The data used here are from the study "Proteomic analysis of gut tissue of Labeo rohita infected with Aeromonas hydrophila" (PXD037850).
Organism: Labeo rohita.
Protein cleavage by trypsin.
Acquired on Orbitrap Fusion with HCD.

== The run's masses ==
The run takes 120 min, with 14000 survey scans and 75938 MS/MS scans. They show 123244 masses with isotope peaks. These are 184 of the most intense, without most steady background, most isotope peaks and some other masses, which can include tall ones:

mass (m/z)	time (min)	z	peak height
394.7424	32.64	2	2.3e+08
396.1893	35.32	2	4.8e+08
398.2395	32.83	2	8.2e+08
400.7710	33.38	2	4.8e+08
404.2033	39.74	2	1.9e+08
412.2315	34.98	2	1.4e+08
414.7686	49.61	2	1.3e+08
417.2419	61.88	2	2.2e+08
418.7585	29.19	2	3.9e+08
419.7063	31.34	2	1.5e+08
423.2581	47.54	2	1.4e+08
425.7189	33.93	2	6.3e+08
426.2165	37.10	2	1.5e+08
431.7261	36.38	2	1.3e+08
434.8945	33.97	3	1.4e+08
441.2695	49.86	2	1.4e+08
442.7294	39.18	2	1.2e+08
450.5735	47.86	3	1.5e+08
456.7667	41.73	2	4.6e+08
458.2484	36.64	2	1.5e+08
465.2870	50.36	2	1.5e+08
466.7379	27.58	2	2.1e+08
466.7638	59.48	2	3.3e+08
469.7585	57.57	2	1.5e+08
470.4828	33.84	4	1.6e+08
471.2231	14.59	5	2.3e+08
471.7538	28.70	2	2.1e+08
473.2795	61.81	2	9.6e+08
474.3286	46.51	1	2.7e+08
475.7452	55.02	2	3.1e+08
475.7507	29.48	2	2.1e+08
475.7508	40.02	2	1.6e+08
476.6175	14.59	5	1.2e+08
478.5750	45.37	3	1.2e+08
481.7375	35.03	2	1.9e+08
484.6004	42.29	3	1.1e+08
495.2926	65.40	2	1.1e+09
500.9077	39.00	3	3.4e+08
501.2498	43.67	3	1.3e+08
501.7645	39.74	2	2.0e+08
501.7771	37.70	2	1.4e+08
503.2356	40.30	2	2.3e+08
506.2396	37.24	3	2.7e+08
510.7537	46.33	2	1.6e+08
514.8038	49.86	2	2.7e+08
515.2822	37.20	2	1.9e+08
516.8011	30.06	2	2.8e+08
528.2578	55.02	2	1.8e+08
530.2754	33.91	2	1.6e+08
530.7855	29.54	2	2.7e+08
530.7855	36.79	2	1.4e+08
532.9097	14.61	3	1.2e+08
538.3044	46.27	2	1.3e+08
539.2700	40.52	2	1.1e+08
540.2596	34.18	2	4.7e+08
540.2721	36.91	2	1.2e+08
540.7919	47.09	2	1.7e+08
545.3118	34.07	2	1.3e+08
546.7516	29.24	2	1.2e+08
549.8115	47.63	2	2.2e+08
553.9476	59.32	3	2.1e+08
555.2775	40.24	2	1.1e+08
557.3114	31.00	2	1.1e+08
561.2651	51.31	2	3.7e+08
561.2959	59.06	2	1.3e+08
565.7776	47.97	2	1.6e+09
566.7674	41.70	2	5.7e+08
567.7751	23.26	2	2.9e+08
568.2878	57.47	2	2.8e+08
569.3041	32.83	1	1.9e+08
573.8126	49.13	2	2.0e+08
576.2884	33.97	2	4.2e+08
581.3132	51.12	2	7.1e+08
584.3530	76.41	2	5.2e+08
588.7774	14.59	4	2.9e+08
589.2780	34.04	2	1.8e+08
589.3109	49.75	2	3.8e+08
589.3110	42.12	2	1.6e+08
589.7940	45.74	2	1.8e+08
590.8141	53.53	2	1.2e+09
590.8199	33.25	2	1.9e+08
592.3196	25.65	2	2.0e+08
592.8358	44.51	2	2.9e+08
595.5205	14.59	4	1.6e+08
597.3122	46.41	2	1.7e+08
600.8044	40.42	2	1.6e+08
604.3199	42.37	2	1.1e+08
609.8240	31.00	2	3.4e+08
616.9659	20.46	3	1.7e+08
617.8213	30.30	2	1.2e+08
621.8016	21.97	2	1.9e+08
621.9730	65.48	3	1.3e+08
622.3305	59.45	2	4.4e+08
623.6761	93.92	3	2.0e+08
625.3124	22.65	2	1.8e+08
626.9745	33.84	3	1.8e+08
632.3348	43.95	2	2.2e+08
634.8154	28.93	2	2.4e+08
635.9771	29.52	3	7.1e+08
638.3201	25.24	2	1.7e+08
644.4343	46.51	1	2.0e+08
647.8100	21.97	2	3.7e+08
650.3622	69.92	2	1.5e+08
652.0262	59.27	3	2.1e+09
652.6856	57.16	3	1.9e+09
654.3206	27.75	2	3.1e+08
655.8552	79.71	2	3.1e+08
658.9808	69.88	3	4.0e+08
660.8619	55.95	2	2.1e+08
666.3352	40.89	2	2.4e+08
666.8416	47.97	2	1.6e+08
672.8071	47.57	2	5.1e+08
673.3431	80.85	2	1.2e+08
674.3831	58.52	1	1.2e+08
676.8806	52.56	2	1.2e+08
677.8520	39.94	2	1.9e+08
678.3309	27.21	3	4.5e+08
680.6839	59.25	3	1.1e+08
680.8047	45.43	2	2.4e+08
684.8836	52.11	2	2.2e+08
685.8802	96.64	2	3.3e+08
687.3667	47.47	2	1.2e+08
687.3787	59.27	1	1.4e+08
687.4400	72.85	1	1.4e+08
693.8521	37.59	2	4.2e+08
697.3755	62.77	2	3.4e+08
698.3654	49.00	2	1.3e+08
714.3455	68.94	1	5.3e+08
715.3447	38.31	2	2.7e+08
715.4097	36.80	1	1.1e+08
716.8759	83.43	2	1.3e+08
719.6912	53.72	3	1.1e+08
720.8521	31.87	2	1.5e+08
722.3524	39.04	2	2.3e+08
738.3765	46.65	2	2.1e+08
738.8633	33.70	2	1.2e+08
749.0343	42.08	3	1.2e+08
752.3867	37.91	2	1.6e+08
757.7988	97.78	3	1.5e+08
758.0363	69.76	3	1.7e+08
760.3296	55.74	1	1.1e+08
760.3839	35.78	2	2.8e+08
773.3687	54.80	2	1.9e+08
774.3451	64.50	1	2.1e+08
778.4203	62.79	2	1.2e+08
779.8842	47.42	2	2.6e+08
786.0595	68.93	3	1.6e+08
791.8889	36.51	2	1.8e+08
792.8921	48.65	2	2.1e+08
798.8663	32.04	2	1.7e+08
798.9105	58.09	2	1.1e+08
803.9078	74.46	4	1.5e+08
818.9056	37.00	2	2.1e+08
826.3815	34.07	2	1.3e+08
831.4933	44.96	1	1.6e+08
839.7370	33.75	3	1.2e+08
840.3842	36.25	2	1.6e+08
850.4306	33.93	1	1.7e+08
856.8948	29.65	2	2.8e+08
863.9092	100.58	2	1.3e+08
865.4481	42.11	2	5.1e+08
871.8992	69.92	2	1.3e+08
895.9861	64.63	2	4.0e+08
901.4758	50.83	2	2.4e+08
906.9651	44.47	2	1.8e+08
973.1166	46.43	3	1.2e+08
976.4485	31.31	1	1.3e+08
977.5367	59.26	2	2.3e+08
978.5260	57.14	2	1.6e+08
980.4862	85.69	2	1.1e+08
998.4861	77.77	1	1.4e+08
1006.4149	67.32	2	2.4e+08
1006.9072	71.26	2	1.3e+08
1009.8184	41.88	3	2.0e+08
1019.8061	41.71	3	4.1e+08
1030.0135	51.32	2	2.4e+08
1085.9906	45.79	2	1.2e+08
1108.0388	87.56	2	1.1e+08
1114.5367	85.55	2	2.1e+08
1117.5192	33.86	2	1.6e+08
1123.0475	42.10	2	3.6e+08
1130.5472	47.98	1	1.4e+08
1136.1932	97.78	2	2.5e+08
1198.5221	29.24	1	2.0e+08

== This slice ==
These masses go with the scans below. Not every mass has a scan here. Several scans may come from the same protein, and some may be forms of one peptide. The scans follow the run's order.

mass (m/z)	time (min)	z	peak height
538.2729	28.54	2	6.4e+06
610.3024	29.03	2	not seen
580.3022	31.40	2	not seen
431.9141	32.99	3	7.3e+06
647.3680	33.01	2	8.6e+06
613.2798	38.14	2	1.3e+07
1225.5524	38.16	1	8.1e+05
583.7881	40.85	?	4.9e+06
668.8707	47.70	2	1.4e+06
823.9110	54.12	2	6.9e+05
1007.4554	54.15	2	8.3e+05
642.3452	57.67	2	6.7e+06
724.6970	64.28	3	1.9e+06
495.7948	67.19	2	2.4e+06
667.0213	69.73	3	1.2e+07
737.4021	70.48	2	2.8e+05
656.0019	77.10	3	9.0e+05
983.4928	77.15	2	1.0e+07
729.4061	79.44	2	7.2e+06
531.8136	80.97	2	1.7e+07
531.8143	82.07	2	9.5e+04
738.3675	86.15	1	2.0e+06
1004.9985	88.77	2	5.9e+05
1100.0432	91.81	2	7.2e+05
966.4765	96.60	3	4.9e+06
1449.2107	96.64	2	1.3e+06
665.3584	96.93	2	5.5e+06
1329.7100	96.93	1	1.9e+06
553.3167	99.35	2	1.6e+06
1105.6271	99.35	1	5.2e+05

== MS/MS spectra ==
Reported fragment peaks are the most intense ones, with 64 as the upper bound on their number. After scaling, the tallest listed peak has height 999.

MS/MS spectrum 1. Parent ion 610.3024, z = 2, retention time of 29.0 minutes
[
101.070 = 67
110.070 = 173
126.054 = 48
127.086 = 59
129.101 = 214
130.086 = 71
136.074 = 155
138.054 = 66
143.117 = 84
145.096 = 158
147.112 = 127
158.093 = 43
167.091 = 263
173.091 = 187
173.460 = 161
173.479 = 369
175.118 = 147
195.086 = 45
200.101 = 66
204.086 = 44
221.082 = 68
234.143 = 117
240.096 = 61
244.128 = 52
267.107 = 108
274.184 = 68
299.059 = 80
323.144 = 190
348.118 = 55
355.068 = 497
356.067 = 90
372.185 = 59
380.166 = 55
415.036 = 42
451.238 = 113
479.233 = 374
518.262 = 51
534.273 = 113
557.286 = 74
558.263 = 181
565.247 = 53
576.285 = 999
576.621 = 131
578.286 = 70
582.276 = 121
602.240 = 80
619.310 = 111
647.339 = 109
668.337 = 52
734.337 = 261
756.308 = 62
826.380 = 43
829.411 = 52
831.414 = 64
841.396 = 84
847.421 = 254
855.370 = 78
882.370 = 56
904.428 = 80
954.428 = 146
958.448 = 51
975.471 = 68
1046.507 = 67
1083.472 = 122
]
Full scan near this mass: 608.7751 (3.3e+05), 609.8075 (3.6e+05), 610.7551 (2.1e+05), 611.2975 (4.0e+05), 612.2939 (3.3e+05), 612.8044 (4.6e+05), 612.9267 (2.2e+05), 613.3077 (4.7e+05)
Proposed sequence: TAAQLDTSAANR isolated at M+1 [highly likely, 90%]
Interpreted peaks: 175.118 = y1, 518.262 = y5, 619.310 = y6, 734.337 = y7, 847.421 = y8, 975.471 = y9, 1046.507 = y10, 173.091 = b2, 244.128 = b3, 372.185 = b4, 158.093 = y1-NH3, 829.411 = y8-H2O, 958.448 = y9-NH3, 479.233 = y9-H2O^2+, 841.396 = b9-H2O, 145.096 = a2, 101.070 = imm(Q)

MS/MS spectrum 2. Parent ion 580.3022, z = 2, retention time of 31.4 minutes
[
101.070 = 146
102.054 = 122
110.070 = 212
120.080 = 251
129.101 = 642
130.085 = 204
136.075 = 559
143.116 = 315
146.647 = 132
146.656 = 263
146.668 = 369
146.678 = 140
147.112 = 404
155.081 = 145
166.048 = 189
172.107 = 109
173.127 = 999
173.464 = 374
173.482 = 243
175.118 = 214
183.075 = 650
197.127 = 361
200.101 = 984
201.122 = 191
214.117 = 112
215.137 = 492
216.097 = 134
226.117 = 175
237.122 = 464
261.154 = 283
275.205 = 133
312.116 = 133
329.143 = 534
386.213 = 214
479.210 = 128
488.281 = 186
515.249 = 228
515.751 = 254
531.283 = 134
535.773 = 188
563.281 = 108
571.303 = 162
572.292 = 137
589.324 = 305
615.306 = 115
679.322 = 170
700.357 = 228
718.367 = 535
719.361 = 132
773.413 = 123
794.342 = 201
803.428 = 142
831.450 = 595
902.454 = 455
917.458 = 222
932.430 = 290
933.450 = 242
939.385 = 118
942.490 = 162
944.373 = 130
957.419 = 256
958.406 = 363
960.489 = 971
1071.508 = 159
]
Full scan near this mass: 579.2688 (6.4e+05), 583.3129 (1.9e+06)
Proposed sequence: AQEIETNINK [almost certain, 99%]
Interpreted peaks: 147.112 = y1, 261.154 = y2, 488.281 = y4, 589.324 = y5, 718.367 = y6, 831.450 = y7, 960.489 = y8, 200.101 = b2, 329.143 = b3, 129.101 = y1-H2O, 130.085 = y1-NH3, 700.357 = y6-H2O, 535.773 = y9-H2O^2+, 183.075 = b2-NH3, 312.116 = b3-NH3, 172.107 = a2, 101.070 = imm(Q), 102.054 = imm(E)

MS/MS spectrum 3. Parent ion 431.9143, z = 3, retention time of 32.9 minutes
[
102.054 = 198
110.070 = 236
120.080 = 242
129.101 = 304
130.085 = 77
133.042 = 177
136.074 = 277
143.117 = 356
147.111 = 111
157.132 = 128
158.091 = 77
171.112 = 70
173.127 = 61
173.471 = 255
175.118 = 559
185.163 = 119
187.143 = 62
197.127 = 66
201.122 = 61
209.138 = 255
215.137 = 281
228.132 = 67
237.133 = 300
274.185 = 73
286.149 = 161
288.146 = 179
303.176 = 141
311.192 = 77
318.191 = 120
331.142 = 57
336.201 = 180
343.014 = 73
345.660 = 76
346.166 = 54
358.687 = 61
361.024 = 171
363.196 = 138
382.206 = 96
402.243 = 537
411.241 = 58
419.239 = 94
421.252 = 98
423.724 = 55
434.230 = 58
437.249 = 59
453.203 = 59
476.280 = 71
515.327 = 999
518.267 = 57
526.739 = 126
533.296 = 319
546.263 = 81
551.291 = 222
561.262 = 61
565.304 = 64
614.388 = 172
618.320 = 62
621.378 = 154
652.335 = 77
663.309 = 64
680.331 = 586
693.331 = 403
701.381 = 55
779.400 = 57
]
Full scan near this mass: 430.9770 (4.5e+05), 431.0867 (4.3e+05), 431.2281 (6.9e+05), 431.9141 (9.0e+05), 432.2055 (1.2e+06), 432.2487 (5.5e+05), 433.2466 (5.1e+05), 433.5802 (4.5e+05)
Proposed sequence: HVVTNEVIVQR [almost certain, 99%]
Interpreted peaks: 175.118 = y1, 303.176 = y2, 402.243 = y3, 515.327 = y4, 614.388 = y5, 237.133 = b2, 336.201 = b3, 437.249 = b4, 551.291 = b5, 680.331 = b6, 779.400 = b7, 158.091 = y1-NH3, 286.149 = y2-NH3, 318.191 = b3-H2O, 419.239 = b4-H2O, 663.309 = b6-NH3, 209.138 = a2, 652.335 = a6, 173.127 = int(VT-CO), 201.122 = int(VT), 228.132 = int(VQ), 102.054 = imm(E), 110.070 = imm(H)

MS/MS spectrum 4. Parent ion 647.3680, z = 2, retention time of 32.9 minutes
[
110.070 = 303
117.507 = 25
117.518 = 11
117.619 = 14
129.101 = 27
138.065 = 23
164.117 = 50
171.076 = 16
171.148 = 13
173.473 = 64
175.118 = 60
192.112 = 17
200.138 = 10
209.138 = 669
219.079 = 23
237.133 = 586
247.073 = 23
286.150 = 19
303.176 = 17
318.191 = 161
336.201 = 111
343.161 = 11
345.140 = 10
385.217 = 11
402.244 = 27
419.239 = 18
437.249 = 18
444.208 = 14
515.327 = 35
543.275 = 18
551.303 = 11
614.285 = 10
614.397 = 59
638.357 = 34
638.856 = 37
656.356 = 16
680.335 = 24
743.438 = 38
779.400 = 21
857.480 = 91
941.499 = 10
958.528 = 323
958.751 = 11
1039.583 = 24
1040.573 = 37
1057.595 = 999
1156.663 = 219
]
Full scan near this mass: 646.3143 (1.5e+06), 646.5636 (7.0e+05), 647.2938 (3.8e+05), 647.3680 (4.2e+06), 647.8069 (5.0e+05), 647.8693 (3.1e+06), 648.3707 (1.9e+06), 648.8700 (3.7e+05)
Same neutral mass as scan 3, at another charge and at about the same time. Shared peaks include that scan's b4, b6, b7, y1, y2, y3, y4 and y5.
Proposed sequence: HVVTNEVIVQR [almost certain, 99%]
Interpreted peaks: 175.118 = y1, 303.176 = y2, 402.244 = y3, 515.327 = y4, 614.397 = y5, 743.438 = y6, 857.480 = y7, 958.528 = y8, 1057.595 = y9, 1156.663 = y10, 237.133 = b2, 336.201 = b3, 437.249 = b4, 680.335 = b6, 779.400 = b7, 286.150 = y2-NH3, 385.217 = y3-NH3, 941.499 = y8-NH3, 1039.583 = y9-H2O, 1040.573 = y9-NH3, 318.191 = b3-H2O, 419.239 = b4-H2O, 209.138 = a2, 638.357 = prec-H2O^2+, 638.856 = prec-NH3^2+, 343.161 = int(NEV), 345.140 = int(TNE), 444.208 = int(VTNE), 110.070 = imm(H)

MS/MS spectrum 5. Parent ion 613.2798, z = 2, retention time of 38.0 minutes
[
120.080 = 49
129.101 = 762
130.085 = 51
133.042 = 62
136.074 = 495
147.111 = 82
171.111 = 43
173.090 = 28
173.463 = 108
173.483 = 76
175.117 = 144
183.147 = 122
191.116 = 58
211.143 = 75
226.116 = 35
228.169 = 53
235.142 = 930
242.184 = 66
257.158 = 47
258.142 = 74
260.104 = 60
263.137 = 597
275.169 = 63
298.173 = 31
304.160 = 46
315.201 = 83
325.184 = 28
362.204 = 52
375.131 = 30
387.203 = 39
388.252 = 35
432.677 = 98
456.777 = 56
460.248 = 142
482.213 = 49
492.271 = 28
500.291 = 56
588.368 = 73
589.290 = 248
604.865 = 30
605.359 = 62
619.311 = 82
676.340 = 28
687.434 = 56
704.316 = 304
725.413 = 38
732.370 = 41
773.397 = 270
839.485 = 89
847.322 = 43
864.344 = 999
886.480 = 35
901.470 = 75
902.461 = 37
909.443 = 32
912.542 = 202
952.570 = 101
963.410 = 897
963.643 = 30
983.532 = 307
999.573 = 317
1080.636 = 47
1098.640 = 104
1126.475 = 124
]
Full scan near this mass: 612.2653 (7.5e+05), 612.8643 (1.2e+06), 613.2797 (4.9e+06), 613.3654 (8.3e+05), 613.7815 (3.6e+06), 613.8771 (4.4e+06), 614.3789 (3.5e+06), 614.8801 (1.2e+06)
Proposed sequence: VYVC(cam)DEGVER [almost certain, 99%]
Interpreted peaks: 175.117 = y1, 304.160 = y2, 460.248 = y4, 589.290 = y5, 704.316 = y6, 864.344 = y7, 432.677 = y7^2+, 963.410 = y8, 482.213 = y8^2+, 1126.475 = y9, 263.137 = b2, 362.204 = b3, 847.322 = y7-NH3, 235.142 = a2, 260.104 = int(VC(cam)), 375.131 = int(VC(cam)D), 133.042 = imm(C(cam)), 136.074 = imm(Y)
Another precursor seems to contribute: KVSPQVSLLQK, 2+, precursor 613.88. Ions: 147.111 = y1, 228.169 = b2, 275.169 = y2, 315.201 = b3, 388.252 = y3, 588.368 = y5, 687.434 = y6, 912.542 = y8, 952.570 = b9, 999.573 = y9, 1080.636 = b10, 1098.640 = y10

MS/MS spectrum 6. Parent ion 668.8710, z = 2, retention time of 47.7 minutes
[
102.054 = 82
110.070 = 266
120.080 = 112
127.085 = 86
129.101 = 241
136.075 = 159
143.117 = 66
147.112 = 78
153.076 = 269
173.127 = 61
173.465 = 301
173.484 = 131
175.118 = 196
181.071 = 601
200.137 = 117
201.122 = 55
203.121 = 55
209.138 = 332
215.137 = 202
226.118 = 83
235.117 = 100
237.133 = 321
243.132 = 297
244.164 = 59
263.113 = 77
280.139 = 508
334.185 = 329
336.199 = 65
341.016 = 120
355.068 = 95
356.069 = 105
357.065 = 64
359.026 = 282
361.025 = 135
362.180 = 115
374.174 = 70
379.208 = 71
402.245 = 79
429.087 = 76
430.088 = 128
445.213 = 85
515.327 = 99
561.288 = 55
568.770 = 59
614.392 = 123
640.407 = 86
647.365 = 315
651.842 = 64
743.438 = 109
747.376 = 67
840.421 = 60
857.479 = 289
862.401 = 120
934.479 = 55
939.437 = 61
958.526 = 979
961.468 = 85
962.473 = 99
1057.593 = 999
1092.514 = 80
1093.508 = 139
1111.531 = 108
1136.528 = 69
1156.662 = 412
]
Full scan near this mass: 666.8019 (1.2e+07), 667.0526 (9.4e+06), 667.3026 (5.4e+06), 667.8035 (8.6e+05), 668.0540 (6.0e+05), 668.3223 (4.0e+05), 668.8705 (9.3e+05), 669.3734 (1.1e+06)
Against scan 4, this peptide measures about 43.01 Da heavier. Recurring here: scan 4's y3, y4, y5, y6, y7, y8, y9 and y10. Moved by the same mass: that scan's b2 to 280.139, b3 to 379.208.
Proposed sequence: (carb)-HVVTNEVIVQR [highly likely, 90%]
Interpreted peaks: 175.118 = y1, 402.245 = y3, 515.327 = y4, 614.392 = y5, 743.438 = y6, 857.479 = y7, 958.526 = y8, 1057.593 = y9, 1156.662 = y10, 181.071 = b1, 280.139 = b2, 379.208 = b3, 153.076 = a1, 173.127 = int(VT-CO), 201.122 = int(VT), 102.054 = imm(E), 110.070 = imm(H)

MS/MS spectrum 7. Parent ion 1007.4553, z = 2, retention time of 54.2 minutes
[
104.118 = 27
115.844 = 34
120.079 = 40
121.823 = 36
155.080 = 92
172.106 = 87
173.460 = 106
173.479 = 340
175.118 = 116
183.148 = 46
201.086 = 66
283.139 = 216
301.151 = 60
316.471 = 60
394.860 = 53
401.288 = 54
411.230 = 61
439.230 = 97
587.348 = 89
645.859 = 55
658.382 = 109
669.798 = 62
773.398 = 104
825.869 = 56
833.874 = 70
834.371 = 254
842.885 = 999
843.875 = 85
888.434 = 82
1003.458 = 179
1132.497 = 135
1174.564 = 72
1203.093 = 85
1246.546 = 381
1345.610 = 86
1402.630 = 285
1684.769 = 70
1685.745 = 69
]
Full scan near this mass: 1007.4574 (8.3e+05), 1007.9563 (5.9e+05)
Proposed sequence: EAEPGQGVNEDDDAGEIIR [almost certain, 99%]
Interpreted peaks: 175.118 = y1, 401.288 = y3, 587.348 = y5, 658.382 = y6, 773.398 = y7, 888.434 = y8, 1003.458 = y9, 1132.497 = y10, 1246.546 = y11, 1345.610 = y12, 1402.630 = y13, 1684.769 = y16, 842.885 = y16^2+, 201.086 = b2, 833.874 = y16-H2O^2+, 834.371 = y16-NH3^2+, 155.080 = int(PG), 283.139 = int(PGQ), 439.230 = int(PGQGV)

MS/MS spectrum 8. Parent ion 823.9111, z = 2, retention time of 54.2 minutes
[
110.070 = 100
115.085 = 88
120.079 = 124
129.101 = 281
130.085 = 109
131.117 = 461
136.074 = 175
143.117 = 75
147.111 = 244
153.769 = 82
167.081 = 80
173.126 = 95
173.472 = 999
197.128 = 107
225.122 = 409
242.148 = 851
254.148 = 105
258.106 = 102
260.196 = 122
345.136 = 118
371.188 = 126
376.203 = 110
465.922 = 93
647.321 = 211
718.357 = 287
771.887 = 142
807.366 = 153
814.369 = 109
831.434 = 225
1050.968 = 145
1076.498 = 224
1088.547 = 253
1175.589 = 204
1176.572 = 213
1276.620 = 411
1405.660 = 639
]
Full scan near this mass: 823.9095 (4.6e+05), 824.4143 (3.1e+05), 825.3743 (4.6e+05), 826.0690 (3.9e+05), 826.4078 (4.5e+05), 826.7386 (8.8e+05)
Proposed sequence: LQETSEQLAEEELK [almost certain, 99%]
Interpreted peaks: 147.111 = y1, 260.196 = y2, 647.321 = y5, 718.357 = y6, 831.434 = y7, 1088.547 = y9, 1175.589 = y10, 1276.620 = y11, 1405.660 = y12, 242.148 = b2, 371.188 = b3, 129.101 = y1-H2O, 130.085 = y1-NH3, 225.122 = b2-NH3, 258.106 = int(QE), 345.136 = int(SEQ)

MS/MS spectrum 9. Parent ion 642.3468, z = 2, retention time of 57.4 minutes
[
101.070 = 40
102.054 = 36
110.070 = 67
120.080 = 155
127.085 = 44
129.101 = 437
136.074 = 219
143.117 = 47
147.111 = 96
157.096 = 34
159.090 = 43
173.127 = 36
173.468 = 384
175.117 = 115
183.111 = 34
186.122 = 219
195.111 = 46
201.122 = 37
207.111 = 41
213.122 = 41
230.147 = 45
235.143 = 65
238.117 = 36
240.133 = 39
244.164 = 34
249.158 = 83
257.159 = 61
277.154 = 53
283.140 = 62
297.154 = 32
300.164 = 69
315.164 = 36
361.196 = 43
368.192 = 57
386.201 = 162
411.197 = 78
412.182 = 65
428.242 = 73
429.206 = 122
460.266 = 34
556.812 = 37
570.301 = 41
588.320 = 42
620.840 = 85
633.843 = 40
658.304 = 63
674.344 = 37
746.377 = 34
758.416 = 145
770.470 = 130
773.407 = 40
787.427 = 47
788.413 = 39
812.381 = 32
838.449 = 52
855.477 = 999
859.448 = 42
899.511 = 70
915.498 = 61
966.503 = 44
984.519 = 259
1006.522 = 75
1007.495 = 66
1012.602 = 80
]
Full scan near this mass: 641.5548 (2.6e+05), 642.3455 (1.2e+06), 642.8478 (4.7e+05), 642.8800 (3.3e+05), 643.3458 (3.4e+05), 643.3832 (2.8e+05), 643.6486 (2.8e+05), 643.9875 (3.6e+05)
Proposed sequence: (carb)-AGKEPGLQVWR [highly likely, 85%]
Interpreted peaks: 175.117 = y1, 361.196 = y2, 460.266 = y3, 588.320 = y4, 758.416 = y6, 855.477 = y7, 428.242 = y7^2+, 984.519 = y8, 556.812 = y9^2+, 300.164 = b3, 429.206 = b4, 838.449 = y7-NH3, 966.503 = y8-H2O, 283.140 = b3-NH3, 411.197 = b4-H2O, 412.182 = b4-NH3, 297.154 = int(GKE-H2O), 315.164 = int(GKE), 101.070 = imm(Q), 102.054 = imm(E), 159.090 = imm(W)

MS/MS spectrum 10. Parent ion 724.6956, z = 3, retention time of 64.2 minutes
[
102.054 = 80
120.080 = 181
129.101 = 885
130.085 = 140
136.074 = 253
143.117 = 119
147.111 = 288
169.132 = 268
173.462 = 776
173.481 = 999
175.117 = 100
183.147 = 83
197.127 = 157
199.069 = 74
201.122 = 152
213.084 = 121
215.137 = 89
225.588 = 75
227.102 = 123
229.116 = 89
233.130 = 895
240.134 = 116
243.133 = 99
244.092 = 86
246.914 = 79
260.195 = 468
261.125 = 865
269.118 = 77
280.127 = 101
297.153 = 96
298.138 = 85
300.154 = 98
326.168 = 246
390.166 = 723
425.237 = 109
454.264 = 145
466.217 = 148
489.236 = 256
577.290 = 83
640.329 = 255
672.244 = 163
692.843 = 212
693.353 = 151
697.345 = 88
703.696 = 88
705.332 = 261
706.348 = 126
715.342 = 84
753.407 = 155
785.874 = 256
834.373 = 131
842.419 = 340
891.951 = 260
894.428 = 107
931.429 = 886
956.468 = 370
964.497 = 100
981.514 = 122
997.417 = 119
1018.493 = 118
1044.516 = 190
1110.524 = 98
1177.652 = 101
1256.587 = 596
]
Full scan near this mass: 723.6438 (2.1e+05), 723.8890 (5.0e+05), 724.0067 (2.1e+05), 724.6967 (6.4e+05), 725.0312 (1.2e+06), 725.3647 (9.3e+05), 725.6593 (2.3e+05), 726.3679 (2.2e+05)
Proposed sequence: M(ox)LEVLGEKPDLPEGASDDIK [almost certain, 99%]
Interpreted peaks: 147.111 = y1, 260.195 = y2, 705.332 = y7, 834.373 = y8, 931.429 = y9, 466.217 = y9^2+, 1044.516 = y10, 1256.587 = y12, 692.843 = y13^2+, 785.874 = y15^2+, 842.419 = y16^2+, 891.951 = y17^2+, 956.468 = y18^2+, 261.125 = b2, 390.166 = b3, 489.236 = b4, 129.101 = y1-H2O, 130.085 = y1-NH3, 197.127 = b2-CH4SO, 326.168 = b3-CH4SO, 425.237 = b4-CH4SO, 233.130 = a2, 201.122 = int(EV-CO), 213.084 = int(PD), 215.137 = int(LE-CO), 227.102 = int(PE), 229.116 = int(EV), 243.133 = int(LE), 300.154 = int(LGE), 454.264 = int(KPDL), 102.054 = imm(E)

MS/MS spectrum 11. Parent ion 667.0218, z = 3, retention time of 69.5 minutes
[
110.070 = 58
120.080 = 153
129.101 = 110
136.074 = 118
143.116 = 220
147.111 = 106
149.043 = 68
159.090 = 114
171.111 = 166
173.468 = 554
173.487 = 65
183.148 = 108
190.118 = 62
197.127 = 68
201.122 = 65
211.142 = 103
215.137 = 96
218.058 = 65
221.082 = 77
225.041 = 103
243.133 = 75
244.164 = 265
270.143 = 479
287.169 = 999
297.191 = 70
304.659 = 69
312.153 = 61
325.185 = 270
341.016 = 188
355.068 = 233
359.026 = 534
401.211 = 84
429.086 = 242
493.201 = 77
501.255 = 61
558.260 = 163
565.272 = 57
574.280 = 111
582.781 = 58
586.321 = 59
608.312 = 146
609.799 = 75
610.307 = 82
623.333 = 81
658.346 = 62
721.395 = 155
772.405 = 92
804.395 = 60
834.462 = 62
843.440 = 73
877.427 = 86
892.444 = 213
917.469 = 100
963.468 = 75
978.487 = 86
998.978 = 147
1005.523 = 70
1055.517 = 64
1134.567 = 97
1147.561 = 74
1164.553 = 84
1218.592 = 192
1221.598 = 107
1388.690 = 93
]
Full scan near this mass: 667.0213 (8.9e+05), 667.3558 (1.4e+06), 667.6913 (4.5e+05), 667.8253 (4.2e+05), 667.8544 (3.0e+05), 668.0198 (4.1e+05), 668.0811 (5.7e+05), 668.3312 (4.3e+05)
Proposed sequence: no confident match

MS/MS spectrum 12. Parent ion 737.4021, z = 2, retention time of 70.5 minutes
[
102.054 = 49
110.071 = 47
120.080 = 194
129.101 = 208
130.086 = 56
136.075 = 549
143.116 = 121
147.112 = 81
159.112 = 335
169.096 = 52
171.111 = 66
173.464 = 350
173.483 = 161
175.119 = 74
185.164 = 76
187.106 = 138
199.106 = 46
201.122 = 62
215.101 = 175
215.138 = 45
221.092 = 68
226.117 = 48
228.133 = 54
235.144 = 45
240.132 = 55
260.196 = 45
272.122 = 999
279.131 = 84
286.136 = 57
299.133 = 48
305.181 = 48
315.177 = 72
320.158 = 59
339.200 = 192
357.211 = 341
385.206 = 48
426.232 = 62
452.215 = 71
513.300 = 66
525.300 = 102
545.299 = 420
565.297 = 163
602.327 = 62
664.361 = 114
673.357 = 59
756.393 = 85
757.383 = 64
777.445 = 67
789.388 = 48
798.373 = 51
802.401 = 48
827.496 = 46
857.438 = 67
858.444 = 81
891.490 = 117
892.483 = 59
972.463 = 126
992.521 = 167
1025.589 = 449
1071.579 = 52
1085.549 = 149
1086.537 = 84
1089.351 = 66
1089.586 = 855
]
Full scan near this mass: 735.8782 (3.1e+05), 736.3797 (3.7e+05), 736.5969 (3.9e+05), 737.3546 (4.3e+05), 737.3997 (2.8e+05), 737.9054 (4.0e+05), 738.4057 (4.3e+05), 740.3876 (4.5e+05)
Proposed sequence: VDGLPTNLVIM(ox)GTK [almost certain, 99%]
Interpreted peaks: 147.112 = y1, 305.181 = y3, 452.215 = y4, 565.297 = y5, 664.361 = y6, 777.445 = y7, 891.490 = y8, 1089.586 = y10, 545.299 = y10^2+, 215.101 = b2, 272.122 = b3, 385.206 = b4, 129.101 = y1-H2O, 130.086 = y1-NH3, 827.496 = y8-CH4SO, 1025.589 = y10-CH4SO, 1071.579 = y10-H2O, 513.300 = y10-CH4SO^2+, 892.483 = b9-NH3, 187.106 = a2, 357.211 = a4, 286.136 = int(DGL), 426.232 = int(LPTN), 525.300 = int(PTNLV)

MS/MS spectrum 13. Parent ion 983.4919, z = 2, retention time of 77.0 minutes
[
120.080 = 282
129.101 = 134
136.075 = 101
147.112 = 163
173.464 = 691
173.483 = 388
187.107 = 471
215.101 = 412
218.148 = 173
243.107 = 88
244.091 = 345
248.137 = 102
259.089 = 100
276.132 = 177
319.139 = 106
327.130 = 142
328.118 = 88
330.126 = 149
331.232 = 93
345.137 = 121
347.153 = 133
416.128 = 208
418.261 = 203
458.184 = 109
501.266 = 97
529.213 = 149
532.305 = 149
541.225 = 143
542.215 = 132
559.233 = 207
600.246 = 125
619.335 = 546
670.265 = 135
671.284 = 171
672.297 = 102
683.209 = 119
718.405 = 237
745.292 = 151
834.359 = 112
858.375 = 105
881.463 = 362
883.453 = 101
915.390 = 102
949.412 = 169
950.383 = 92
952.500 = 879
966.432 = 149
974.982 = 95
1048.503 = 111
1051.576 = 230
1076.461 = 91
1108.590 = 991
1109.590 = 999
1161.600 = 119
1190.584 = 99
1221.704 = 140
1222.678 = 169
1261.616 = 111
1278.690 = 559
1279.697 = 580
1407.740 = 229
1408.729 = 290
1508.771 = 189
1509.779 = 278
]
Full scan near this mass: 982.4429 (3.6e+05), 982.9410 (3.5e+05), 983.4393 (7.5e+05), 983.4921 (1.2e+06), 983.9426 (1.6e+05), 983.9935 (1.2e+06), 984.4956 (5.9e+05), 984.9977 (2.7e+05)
Proposed sequence: DVDQTEGLGVAYVSNSIAK [almost certain, 99%]
Interpreted peaks: 147.112 = y1, 218.148 = y2, 331.232 = y3, 418.261 = y4, 532.305 = y5, 619.335 = y6, 718.405 = y7, 881.463 = y8, 952.500 = y9, 1051.576 = y10, 1108.590 = y11, 1278.690 = y13, 1407.740 = y14, 1508.771 = y15, 215.101 = b2, 330.126 = b3, 458.184 = b4, 559.233 = b5, 745.292 = b7, 858.375 = b8, 915.390 = b9, 129.101 = y1-H2O, 541.225 = b5-H2O, 670.265 = b6-H2O, 187.107 = a2, 974.982 = prec-NH3^2+, 244.091 = int(DQ), 327.130 = int(DQT-H2O), 345.137 = int(DQT), 136.075 = imm(Y), 1109.590 = y11 isotope, 1279.697 = y13 isotope, 1509.779 = y15 isotope

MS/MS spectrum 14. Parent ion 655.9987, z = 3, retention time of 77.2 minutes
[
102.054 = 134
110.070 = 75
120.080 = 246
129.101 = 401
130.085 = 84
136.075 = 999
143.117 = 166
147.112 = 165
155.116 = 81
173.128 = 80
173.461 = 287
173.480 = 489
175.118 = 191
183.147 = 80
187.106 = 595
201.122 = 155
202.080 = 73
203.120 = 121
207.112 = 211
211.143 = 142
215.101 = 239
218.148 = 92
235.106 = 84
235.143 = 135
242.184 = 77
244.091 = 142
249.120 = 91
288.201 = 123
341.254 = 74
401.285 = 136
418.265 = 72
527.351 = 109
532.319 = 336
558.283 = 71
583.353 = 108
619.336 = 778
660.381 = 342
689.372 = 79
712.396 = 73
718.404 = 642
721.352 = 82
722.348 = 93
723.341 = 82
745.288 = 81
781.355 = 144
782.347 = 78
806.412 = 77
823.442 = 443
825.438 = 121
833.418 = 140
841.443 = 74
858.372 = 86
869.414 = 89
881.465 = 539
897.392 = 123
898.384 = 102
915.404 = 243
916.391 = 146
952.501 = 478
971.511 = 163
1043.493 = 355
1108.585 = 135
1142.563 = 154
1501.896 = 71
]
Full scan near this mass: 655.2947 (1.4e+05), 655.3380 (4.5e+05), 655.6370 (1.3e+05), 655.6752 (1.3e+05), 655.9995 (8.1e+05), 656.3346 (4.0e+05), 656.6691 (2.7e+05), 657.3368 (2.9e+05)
Same neutral mass as scan 13, in a different charge state and at about the same time. The peaks in common include that scan's y1, y2, y4, y6, y7, y8, y9 and y11.
Proposed sequence: DVDQTEGLGVAYVSNSIAK [almost certain, 99%]
Interpreted peaks: 147.112 = y1, 218.148 = y2, 418.265 = y4, 619.336 = y6, 718.404 = y7, 881.465 = y8, 952.501 = y9, 1108.585 = y11, 215.101 = b2, 745.288 = b7, 858.372 = b8, 915.404 = b9, 129.101 = y1-H2O, 130.085 = y1-NH3, 201.122 = y2-NH3, 897.392 = b9-H2O, 187.106 = a2, 202.080 = int(SN), 207.112 = int(AY-CO), 235.106 = int(AY), 244.091 = int(DQ), 102.054 = imm(E), 136.075 = imm(Y)

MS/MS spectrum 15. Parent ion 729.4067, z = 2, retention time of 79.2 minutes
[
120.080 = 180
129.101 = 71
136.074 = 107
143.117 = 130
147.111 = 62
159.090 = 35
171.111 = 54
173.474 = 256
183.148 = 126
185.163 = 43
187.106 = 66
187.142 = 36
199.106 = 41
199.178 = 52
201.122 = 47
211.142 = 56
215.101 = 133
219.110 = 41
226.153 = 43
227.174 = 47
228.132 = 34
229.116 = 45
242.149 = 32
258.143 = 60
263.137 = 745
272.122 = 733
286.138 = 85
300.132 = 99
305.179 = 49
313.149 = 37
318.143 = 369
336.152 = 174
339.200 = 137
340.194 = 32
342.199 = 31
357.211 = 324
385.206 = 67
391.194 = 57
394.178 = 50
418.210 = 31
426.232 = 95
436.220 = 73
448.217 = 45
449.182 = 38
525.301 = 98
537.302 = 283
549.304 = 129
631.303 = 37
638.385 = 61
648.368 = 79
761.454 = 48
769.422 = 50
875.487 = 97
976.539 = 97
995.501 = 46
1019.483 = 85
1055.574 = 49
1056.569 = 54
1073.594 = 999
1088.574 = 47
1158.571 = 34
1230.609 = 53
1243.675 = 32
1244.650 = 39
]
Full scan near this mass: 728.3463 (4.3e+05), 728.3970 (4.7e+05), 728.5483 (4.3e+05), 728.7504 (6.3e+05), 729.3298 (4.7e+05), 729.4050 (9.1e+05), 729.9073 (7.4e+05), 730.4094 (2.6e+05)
Compared with scan 12, this peptide measures about 15.99 Da lighter. Recurring here: that scan's b2, b3, b4, y1 and y3. Moved by the same mass: scan 12's y4 to 436.220, y5 to 549.304, y6 to 648.368, y7 to 761.454, y8 to 875.487.
Proposed sequence: VDGLPTNLVIMGTK [almost certain, 99%]
Interpreted peaks: 147.111 = y1, 305.179 = y3, 436.220 = y4, 549.304 = y5, 648.368 = y6, 761.454 = y7, 875.487 = y8, 976.539 = y9, 1073.594 = y10, 537.302 = y10^2+, 215.101 = b2, 272.122 = b3, 385.206 = b4, 129.101 = y1-H2O, 418.210 = y4-H2O, 1055.574 = y10-H2O, 1056.569 = y10-NH3, 187.106 = a2, 357.211 = a4, 143.117 = int(GL-CO), 171.111 = int(GL), 183.148 = int(LP-CO), 199.106 = int(PT), 211.142 = int(LP), 228.132 = int(NL), 286.138 = int(DGL), 313.149 = int(PTN), 426.232 = int(LPTN), 525.301 = int(PTNLV), 638.385 = int(PTNLVI)

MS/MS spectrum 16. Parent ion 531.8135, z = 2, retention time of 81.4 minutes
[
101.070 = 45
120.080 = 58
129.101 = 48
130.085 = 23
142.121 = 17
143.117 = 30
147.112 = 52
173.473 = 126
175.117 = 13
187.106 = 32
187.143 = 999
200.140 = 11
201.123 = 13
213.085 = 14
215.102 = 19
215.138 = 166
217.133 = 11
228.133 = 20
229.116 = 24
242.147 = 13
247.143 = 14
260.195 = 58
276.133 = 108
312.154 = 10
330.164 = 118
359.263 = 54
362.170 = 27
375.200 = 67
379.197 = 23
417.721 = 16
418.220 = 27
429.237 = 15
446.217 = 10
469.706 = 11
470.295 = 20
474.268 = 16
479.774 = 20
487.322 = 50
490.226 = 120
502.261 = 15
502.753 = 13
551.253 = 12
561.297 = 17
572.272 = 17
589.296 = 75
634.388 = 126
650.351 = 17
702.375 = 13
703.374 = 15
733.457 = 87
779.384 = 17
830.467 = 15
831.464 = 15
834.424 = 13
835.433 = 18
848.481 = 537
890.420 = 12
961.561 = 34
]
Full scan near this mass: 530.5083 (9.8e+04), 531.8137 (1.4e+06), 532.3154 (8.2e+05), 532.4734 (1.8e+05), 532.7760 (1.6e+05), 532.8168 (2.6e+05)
Proposed sequence: TLDVFQVLK [almost certain, 99%]
Interpreted peaks: 147.112 = y1, 260.195 = y2, 359.263 = y3, 487.322 = y4, 634.388 = y5, 733.457 = y6, 848.481 = y7, 961.561 = y8, 215.138 = b2, 330.164 = b3, 429.237 = b4, 129.101 = y1-H2O, 130.085 = y1-NH3, 470.295 = y4-NH3, 830.467 = y7-H2O, 831.464 = y7-NH3, 312.154 = b3-H2O, 187.143 = a2, 187.106 = int(DV-CO), 200.140 = int(QV-CO), 201.123 = int(LD-CO), 215.102 = int(DV), 228.133 = int(QV), 229.116 = int(LD), 247.143 = int(VF), 276.133 = int(FQ), 362.170 = int(DVF), 375.200 = int(VFQ), 474.268 = int(VFQV), 490.226 = int(DVFQ), 101.070 = imm(Q), 120.080 = imm(F)

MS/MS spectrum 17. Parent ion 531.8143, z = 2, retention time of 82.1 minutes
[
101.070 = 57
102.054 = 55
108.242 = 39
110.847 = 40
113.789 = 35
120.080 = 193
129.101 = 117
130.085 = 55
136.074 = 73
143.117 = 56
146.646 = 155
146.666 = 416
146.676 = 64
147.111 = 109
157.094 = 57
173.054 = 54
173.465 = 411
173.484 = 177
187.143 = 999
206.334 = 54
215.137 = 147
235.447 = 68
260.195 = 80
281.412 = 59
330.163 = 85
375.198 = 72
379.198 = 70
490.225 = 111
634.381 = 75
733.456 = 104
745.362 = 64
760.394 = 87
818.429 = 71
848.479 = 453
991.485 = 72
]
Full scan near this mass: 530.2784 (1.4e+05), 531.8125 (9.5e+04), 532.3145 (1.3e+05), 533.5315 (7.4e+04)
Same precursor as scan 16. Shared peaks include scan 16's b2, b3, y1, y2, y5, y6 and y7.
Proposed sequence: TLDVFQVLK [almost certain, 99%]
Interpreted peaks: 147.111 = y1, 260.195 = y2, 634.381 = y5, 733.456 = y6, 848.479 = y7, 215.137 = b2, 330.163 = b3, 129.101 = y1-H2O, 130.085 = y1-NH3, 187.143 = a2, 375.198 = int(VFQ), 490.225 = int(DVFQ), 101.070 = imm(Q), 120.080 = imm(F)

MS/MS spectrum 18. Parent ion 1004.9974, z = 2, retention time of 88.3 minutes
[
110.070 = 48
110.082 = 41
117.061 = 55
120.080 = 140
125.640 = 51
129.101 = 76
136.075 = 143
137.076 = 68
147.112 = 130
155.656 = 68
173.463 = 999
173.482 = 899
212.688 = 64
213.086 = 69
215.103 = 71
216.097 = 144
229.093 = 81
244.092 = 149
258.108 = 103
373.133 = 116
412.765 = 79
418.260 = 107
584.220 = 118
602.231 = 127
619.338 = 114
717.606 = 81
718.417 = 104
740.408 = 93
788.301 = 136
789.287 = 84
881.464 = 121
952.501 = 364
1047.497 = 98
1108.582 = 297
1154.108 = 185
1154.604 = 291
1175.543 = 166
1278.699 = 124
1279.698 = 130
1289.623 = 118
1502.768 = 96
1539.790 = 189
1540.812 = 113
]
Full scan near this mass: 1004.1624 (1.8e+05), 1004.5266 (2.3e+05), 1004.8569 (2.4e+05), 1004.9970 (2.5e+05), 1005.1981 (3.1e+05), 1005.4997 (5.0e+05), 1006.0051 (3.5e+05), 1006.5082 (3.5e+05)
Relative to scan 14, this peptide measures about 43.01 Da heavier. Shared peaks include that scan's y1, y4, y6, y7, y8, y9 and y11. Shifted by that mass: that scan's b2 to 258.108, b7 to 788.301.
Proposed sequence: (carb)-DVDQTEGLGVAYVSNSIAK [highly likely, 85%]
Interpreted peaks: 147.112 = y1, 418.260 = y4, 619.338 = y6, 718.417 = y7, 881.464 = y8, 952.501 = y9, 1108.582 = y11, 1278.699 = y13, 258.108 = b2, 373.133 = b3, 602.231 = b5, 788.301 = b7, 129.101 = y1-H2O, 584.220 = b5-H2O, 136.075 = imm(Y), 1279.698 = y13 isotope

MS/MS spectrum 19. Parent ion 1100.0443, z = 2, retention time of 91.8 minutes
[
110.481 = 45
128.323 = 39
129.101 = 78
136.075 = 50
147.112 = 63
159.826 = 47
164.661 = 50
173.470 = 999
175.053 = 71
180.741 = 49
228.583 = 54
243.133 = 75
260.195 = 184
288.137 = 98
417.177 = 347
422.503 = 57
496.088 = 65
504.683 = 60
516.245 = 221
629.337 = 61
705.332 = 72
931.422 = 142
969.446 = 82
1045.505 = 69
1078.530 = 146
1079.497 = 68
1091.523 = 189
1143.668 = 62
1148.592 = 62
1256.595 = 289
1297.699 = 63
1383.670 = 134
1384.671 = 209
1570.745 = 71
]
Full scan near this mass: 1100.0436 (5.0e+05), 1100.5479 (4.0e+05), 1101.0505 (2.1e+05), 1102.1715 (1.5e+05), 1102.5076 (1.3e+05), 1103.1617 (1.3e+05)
Compared with scan 10, this peptide measures about 27.01 Da heavier. The peaks in common include scan 10's y1, y2, y7, y9 and y12. Moved by the same mass: that scan's b2 to 288.137, b3 to 417.177, b4 to 516.245.
Proposed sequence: (carb)-MLEVLGEKPDLPEGASDDIK [highly likely, 90%]
Interpreted peaks: 147.112 = y1, 260.195 = y2, 705.332 = y7, 931.422 = y9, 1256.595 = y12, 1384.671 = y13, 1570.745 = y15, 175.053 = b1, 288.137 = b2, 417.177 = b3, 516.245 = b4, 629.337 = b5, 129.101 = y1-H2O, 1091.523 = prec-NH3^2+, 243.133 = int(LE)

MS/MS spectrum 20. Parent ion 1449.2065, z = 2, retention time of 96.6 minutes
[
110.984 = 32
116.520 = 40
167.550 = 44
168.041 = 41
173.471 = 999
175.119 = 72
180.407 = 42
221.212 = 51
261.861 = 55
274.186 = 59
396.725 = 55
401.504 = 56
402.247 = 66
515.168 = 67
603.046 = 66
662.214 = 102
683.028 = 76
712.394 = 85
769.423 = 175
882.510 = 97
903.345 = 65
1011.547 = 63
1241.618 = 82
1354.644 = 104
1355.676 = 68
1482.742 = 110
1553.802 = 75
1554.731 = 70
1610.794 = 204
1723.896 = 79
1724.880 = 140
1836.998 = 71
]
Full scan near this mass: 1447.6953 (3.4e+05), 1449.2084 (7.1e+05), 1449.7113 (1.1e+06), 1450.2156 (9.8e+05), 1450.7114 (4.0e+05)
Proposed sequence: DSSQDEIGASAILGAQLDDELGGGPVQVR [highly likely, 90%]
Interpreted peaks: 175.119 = y1, 274.186 = y2, 402.247 = y3, 712.394 = y7, 769.423 = y8, 882.510 = y9, 1011.547 = y10, 1241.618 = y12, 1482.742 = y14, 1553.802 = y15, 1610.794 = y16, 1723.896 = y17, 1836.998 = y18, 662.214 = b6, 515.168 = b5-H2O

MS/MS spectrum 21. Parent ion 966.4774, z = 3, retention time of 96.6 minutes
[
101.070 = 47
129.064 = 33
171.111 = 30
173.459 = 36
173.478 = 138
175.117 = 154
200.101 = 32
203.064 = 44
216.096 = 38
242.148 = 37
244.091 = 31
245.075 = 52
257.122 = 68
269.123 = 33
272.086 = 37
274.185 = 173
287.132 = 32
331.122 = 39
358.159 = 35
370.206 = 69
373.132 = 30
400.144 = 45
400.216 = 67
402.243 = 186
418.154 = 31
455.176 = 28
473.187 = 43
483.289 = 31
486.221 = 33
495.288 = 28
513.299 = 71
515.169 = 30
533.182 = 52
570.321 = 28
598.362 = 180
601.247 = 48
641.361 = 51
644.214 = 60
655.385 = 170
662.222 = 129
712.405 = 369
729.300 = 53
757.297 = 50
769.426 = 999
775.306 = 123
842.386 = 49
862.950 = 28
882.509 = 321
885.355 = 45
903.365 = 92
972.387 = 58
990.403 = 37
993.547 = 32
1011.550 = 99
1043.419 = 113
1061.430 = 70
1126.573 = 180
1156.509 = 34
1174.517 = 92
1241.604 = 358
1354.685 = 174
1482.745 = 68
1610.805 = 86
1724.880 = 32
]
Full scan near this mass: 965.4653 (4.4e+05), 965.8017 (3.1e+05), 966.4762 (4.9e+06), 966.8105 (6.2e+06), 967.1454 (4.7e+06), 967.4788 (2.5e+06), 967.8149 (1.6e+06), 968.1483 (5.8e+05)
The same neutral mass as scan 20, at another charge and at about the same time. The peaks in common include scan 20's y3, y7, y8, y9, y10, y12, y14 and y16.
Proposed sequence: DSSQDEIGASAILGAQLDDELGGGPVQVR [almost certain, 99%]
Interpreted peaks: 175.117 = y1, 274.185 = y2, 402.243 = y3, 598.362 = y5, 655.385 = y6, 712.405 = y7, 769.426 = y8, 882.509 = y9, 1011.550 = y10, 1126.573 = y11, 1241.604 = y12, 1354.685 = y13, 1482.745 = y14, 1610.805 = y16, 203.064 = b2, 418.154 = b4, 533.182 = b5, 662.222 = b6, 775.306 = b7, 903.365 = b9, 990.403 = b10, 1061.430 = b11, 1174.517 = b12, 993.547 = y10-H2O, 272.086 = b3-H2O, 400.144 = b4-H2O, 515.169 = b5-H2O, 644.214 = b6-H2O, 757.297 = b7-H2O, 885.355 = b9-H2O, 972.387 = b10-H2O, 1043.419 = b11-H2O, 1156.509 = b12-H2O, 129.064 = int(GA), 171.111 = int(IG), 200.101 = int(AQ), 216.096 = int(SQ), 242.148 = int(QL), 244.091 = int(QD), 245.075 = int(DE), 257.122 = int(GAQ), 269.123 = int(GGGP), 287.132 = int(GASA), 331.122 = int(SQD), 358.159 = int(DEI), 370.206 = int(LGAQ), 373.132 = int(QDE), 473.187 = int(LDDE), 101.070 = imm(Q)

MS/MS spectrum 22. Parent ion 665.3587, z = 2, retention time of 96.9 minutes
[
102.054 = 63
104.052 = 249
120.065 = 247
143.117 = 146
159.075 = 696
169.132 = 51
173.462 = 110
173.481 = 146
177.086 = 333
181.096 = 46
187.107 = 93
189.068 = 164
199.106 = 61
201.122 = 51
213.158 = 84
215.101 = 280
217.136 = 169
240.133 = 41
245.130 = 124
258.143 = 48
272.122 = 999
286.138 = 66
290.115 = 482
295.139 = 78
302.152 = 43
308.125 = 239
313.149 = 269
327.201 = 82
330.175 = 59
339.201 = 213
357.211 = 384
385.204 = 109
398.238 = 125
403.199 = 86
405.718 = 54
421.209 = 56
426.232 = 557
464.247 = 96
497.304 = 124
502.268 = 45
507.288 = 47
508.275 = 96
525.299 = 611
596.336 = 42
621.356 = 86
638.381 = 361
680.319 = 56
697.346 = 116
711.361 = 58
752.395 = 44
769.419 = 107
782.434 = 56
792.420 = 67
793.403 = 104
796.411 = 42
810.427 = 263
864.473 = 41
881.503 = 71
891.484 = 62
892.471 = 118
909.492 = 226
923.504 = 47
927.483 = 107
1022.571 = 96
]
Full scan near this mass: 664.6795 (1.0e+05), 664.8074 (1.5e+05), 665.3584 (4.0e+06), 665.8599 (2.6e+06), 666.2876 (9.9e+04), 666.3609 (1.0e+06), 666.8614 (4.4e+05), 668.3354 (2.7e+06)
Against scan 15, the neutral mass is about 128.10 Da lighter. The peaks in common include scan 15's b2, b3 and b4. Shifted by that mass: scan 15's y3 to 177.086 (y2 here), y4 to 308.125 (y3 here), y5 to 421.209 (y4 here).
Proposed sequence: VDGLPTNLVIMGT [almost certain, 99%]
Interpreted peaks: 120.065 = y1, 177.086 = y2, 308.125 = y3, 421.209 = y4, 215.101 = b2, 272.122 = b3, 385.204 = b4, 697.346 = b7, 810.427 = b8, 909.492 = b9, 1022.571 = b10, 102.054 = y1-H2O, 159.075 = y2-H2O, 290.115 = y3-H2O, 403.199 = y4-H2O, 502.268 = y5-H2O, 927.483 = y9-H2O, 464.247 = b5-H2O, 680.319 = b7-NH3, 792.420 = b8-H2O, 793.403 = b8-NH3, 891.484 = b9-H2O, 892.471 = b9-NH3, 187.107 = a2, 357.211 = a4, 782.434 = a8, 881.503 = a9, 181.096 = int(PT-H2O), 189.068 = int(MG), 199.106 = int(PT), 213.158 = int(LV), 217.136 = int(IM-CO), 245.130 = int(IM), 286.138 = int(DGL), 295.139 = int(PTN-H2O), 302.152 = int(IMG), 313.149 = int(PTN), 327.201 = int(NLV), 426.232 = int(LPTN), 525.299 = int(PTNLV), 638.381 = int(PTNLVI), 104.052 = imm(M)

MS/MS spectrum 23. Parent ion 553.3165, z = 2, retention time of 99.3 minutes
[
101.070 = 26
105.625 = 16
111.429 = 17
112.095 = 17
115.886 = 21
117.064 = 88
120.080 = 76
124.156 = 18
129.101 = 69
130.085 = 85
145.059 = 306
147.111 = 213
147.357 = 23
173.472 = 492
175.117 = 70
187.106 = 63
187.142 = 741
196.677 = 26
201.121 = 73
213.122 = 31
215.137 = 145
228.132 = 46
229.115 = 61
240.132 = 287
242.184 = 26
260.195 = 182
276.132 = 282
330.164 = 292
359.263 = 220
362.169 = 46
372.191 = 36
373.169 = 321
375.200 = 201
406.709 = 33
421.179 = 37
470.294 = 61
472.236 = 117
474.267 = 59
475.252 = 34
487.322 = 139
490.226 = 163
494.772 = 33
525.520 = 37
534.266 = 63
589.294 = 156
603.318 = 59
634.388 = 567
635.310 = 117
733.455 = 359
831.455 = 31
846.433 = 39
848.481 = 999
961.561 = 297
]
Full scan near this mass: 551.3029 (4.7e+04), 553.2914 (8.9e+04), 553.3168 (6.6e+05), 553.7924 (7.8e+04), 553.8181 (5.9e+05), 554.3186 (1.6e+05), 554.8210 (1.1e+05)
Compared with scan 17, the neutral mass is about 43.00 Da heavier. Recurring here: that scan's y1, y2, y5, y6 and y7. Moved by the same mass: that scan's b3 to 373.169.
Proposed sequence: (carb)-TLDVFQVLK [highly likely, 90%]
Interpreted peaks: 147.111 = y1, 260.195 = y2, 359.263 = y3, 487.322 = y4, 634.388 = y5, 733.455 = y6, 848.481 = y7, 961.561 = y8, 145.059 = b1, 373.169 = b3, 472.236 = b4, 846.433 = b7, 129.101 = y1-H2O, 130.085 = y1-NH3, 242.184 = y2-H2O, 470.294 = y4-NH3, 831.455 = y7-NH3, 240.132 = b2-H2O, 117.064 = a1, 201.121 = int(LD-CO), 228.132 = int(QV), 229.115 = int(LD), 276.132 = int(FQ), 362.169 = int(DVF), 375.200 = int(VFQ), 474.267 = int(VFQV), 475.252 = int(LDVF), 490.226 = int(DVFQ), 101.070 = imm(Q), 120.080 = imm(F)

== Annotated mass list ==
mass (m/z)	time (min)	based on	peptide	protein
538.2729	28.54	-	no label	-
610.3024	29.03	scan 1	TAAQLDTSAANR isolated at M+1	Paralemmin-3 (A0ABQ8MK87)
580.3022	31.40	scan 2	AQEIETNINK	Paralemmin-3 (A0ABQ8MK87)
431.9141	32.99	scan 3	HVVTNEVIVQR	Gelsolin (A0ABQ8LNI7)
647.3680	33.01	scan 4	HVVTNEVIVQR	Gelsolin (A0ABQ8LNI7)
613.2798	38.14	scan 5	VYVC(cam)DEGVER	Gelsolin (A0ABQ8LNI7)
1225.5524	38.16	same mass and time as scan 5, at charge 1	VYVC(cam)DEGVER	Gelsolin (A0ABQ8LNI7)
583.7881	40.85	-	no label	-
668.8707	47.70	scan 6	(carb)-HVVTNEVIVQR	Gelsolin (A0ABQ8LNI7)
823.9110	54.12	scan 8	LQETSEQLAEEELK	Paralemmin-3 (A0ABQ8MK87)
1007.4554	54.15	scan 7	EAEPGQGVNEDDDAGEIIR	Paralemmin-3 (A0ABQ8MK87)
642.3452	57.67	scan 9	(carb)-AGKEPGLQVWR	Gelsolin (A0ABQ8LNI7)
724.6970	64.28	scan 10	M(ox)LEVLGEKPDLPEGASDDIK	Gelsolin (A0ABQ8LNI7)
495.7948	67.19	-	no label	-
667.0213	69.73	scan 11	no label	-
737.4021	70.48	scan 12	VDGLPTNLVIM(ox)GTK	protein O-GlcNAcase (A0A498MT67)
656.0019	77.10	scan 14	DVDQTEGLGVAYVSNSIAK	Gelsolin (A0ABQ8LNI7)
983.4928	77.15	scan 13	DVDQTEGLGVAYVSNSIAK	Gelsolin (A0ABQ8LNI7)
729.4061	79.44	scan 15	VDGLPTNLVIMGTK	protein O-GlcNAcase (A0A498MT67)
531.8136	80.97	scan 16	TLDVFQVLK	protein O-GlcNAcase (A0A498MT67)
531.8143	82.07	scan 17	TLDVFQVLK	protein O-GlcNAcase (A0A498MT67)
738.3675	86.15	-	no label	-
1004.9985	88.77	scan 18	(carb)-DVDQTEGLGVAYVSNSIAK	Gelsolin (A0ABQ8LNI7)
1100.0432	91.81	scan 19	(carb)-MLEVLGEKPDLPEGASDDIK	Gelsolin (A0ABQ8LNI7)
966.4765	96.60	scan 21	DSSQDEIGASAILGAQLDDELGGGPVQVR	a variant or close relative of Gelsolin (A0ABQ8LNI7)
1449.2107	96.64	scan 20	DSSQDEIGASAILGAQLDDELGGGPVQVR	a variant or close relative of Gelsolin (A0ABQ8LNI7)
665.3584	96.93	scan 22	VDGLPTNLVIMGT	protein O-GlcNAcase (A0A498MT67)
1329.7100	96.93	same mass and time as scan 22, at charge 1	VDGLPTNLVIMGT	protein O-GlcNAcase (A0A498MT67)
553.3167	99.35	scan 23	(carb)-TLDVFQVLK	protein O-GlcNAcase (A0A498MT67)
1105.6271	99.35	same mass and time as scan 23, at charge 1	(carb)-TLDVFQVLK	protein O-GlcNAcase (A0A498MT67)

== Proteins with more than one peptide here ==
- Scans 1, 2, 7 and 8: 4 peptides of Paralemmin-3 (H4Q32_011764, A0ABQ8MK87). These scans cover residues 74-97, 251-269 and 462-473 of its 491 residues.
- Scans 3, 4, 5, 6, 9, 10, 13, 14, 18, 19, 20 and 21: 6 peptides of Gelsolin (H4Q32_019540, A0ABQ8LNI7) or of its close relatives.
- Scans 12, 15, 16, 17, 22 and 23: 3 peptides of protein O-GlcNAcase (ROHU_036697, A0A498MT67). These scans cover residues 1663-1685 of its 1686 residues.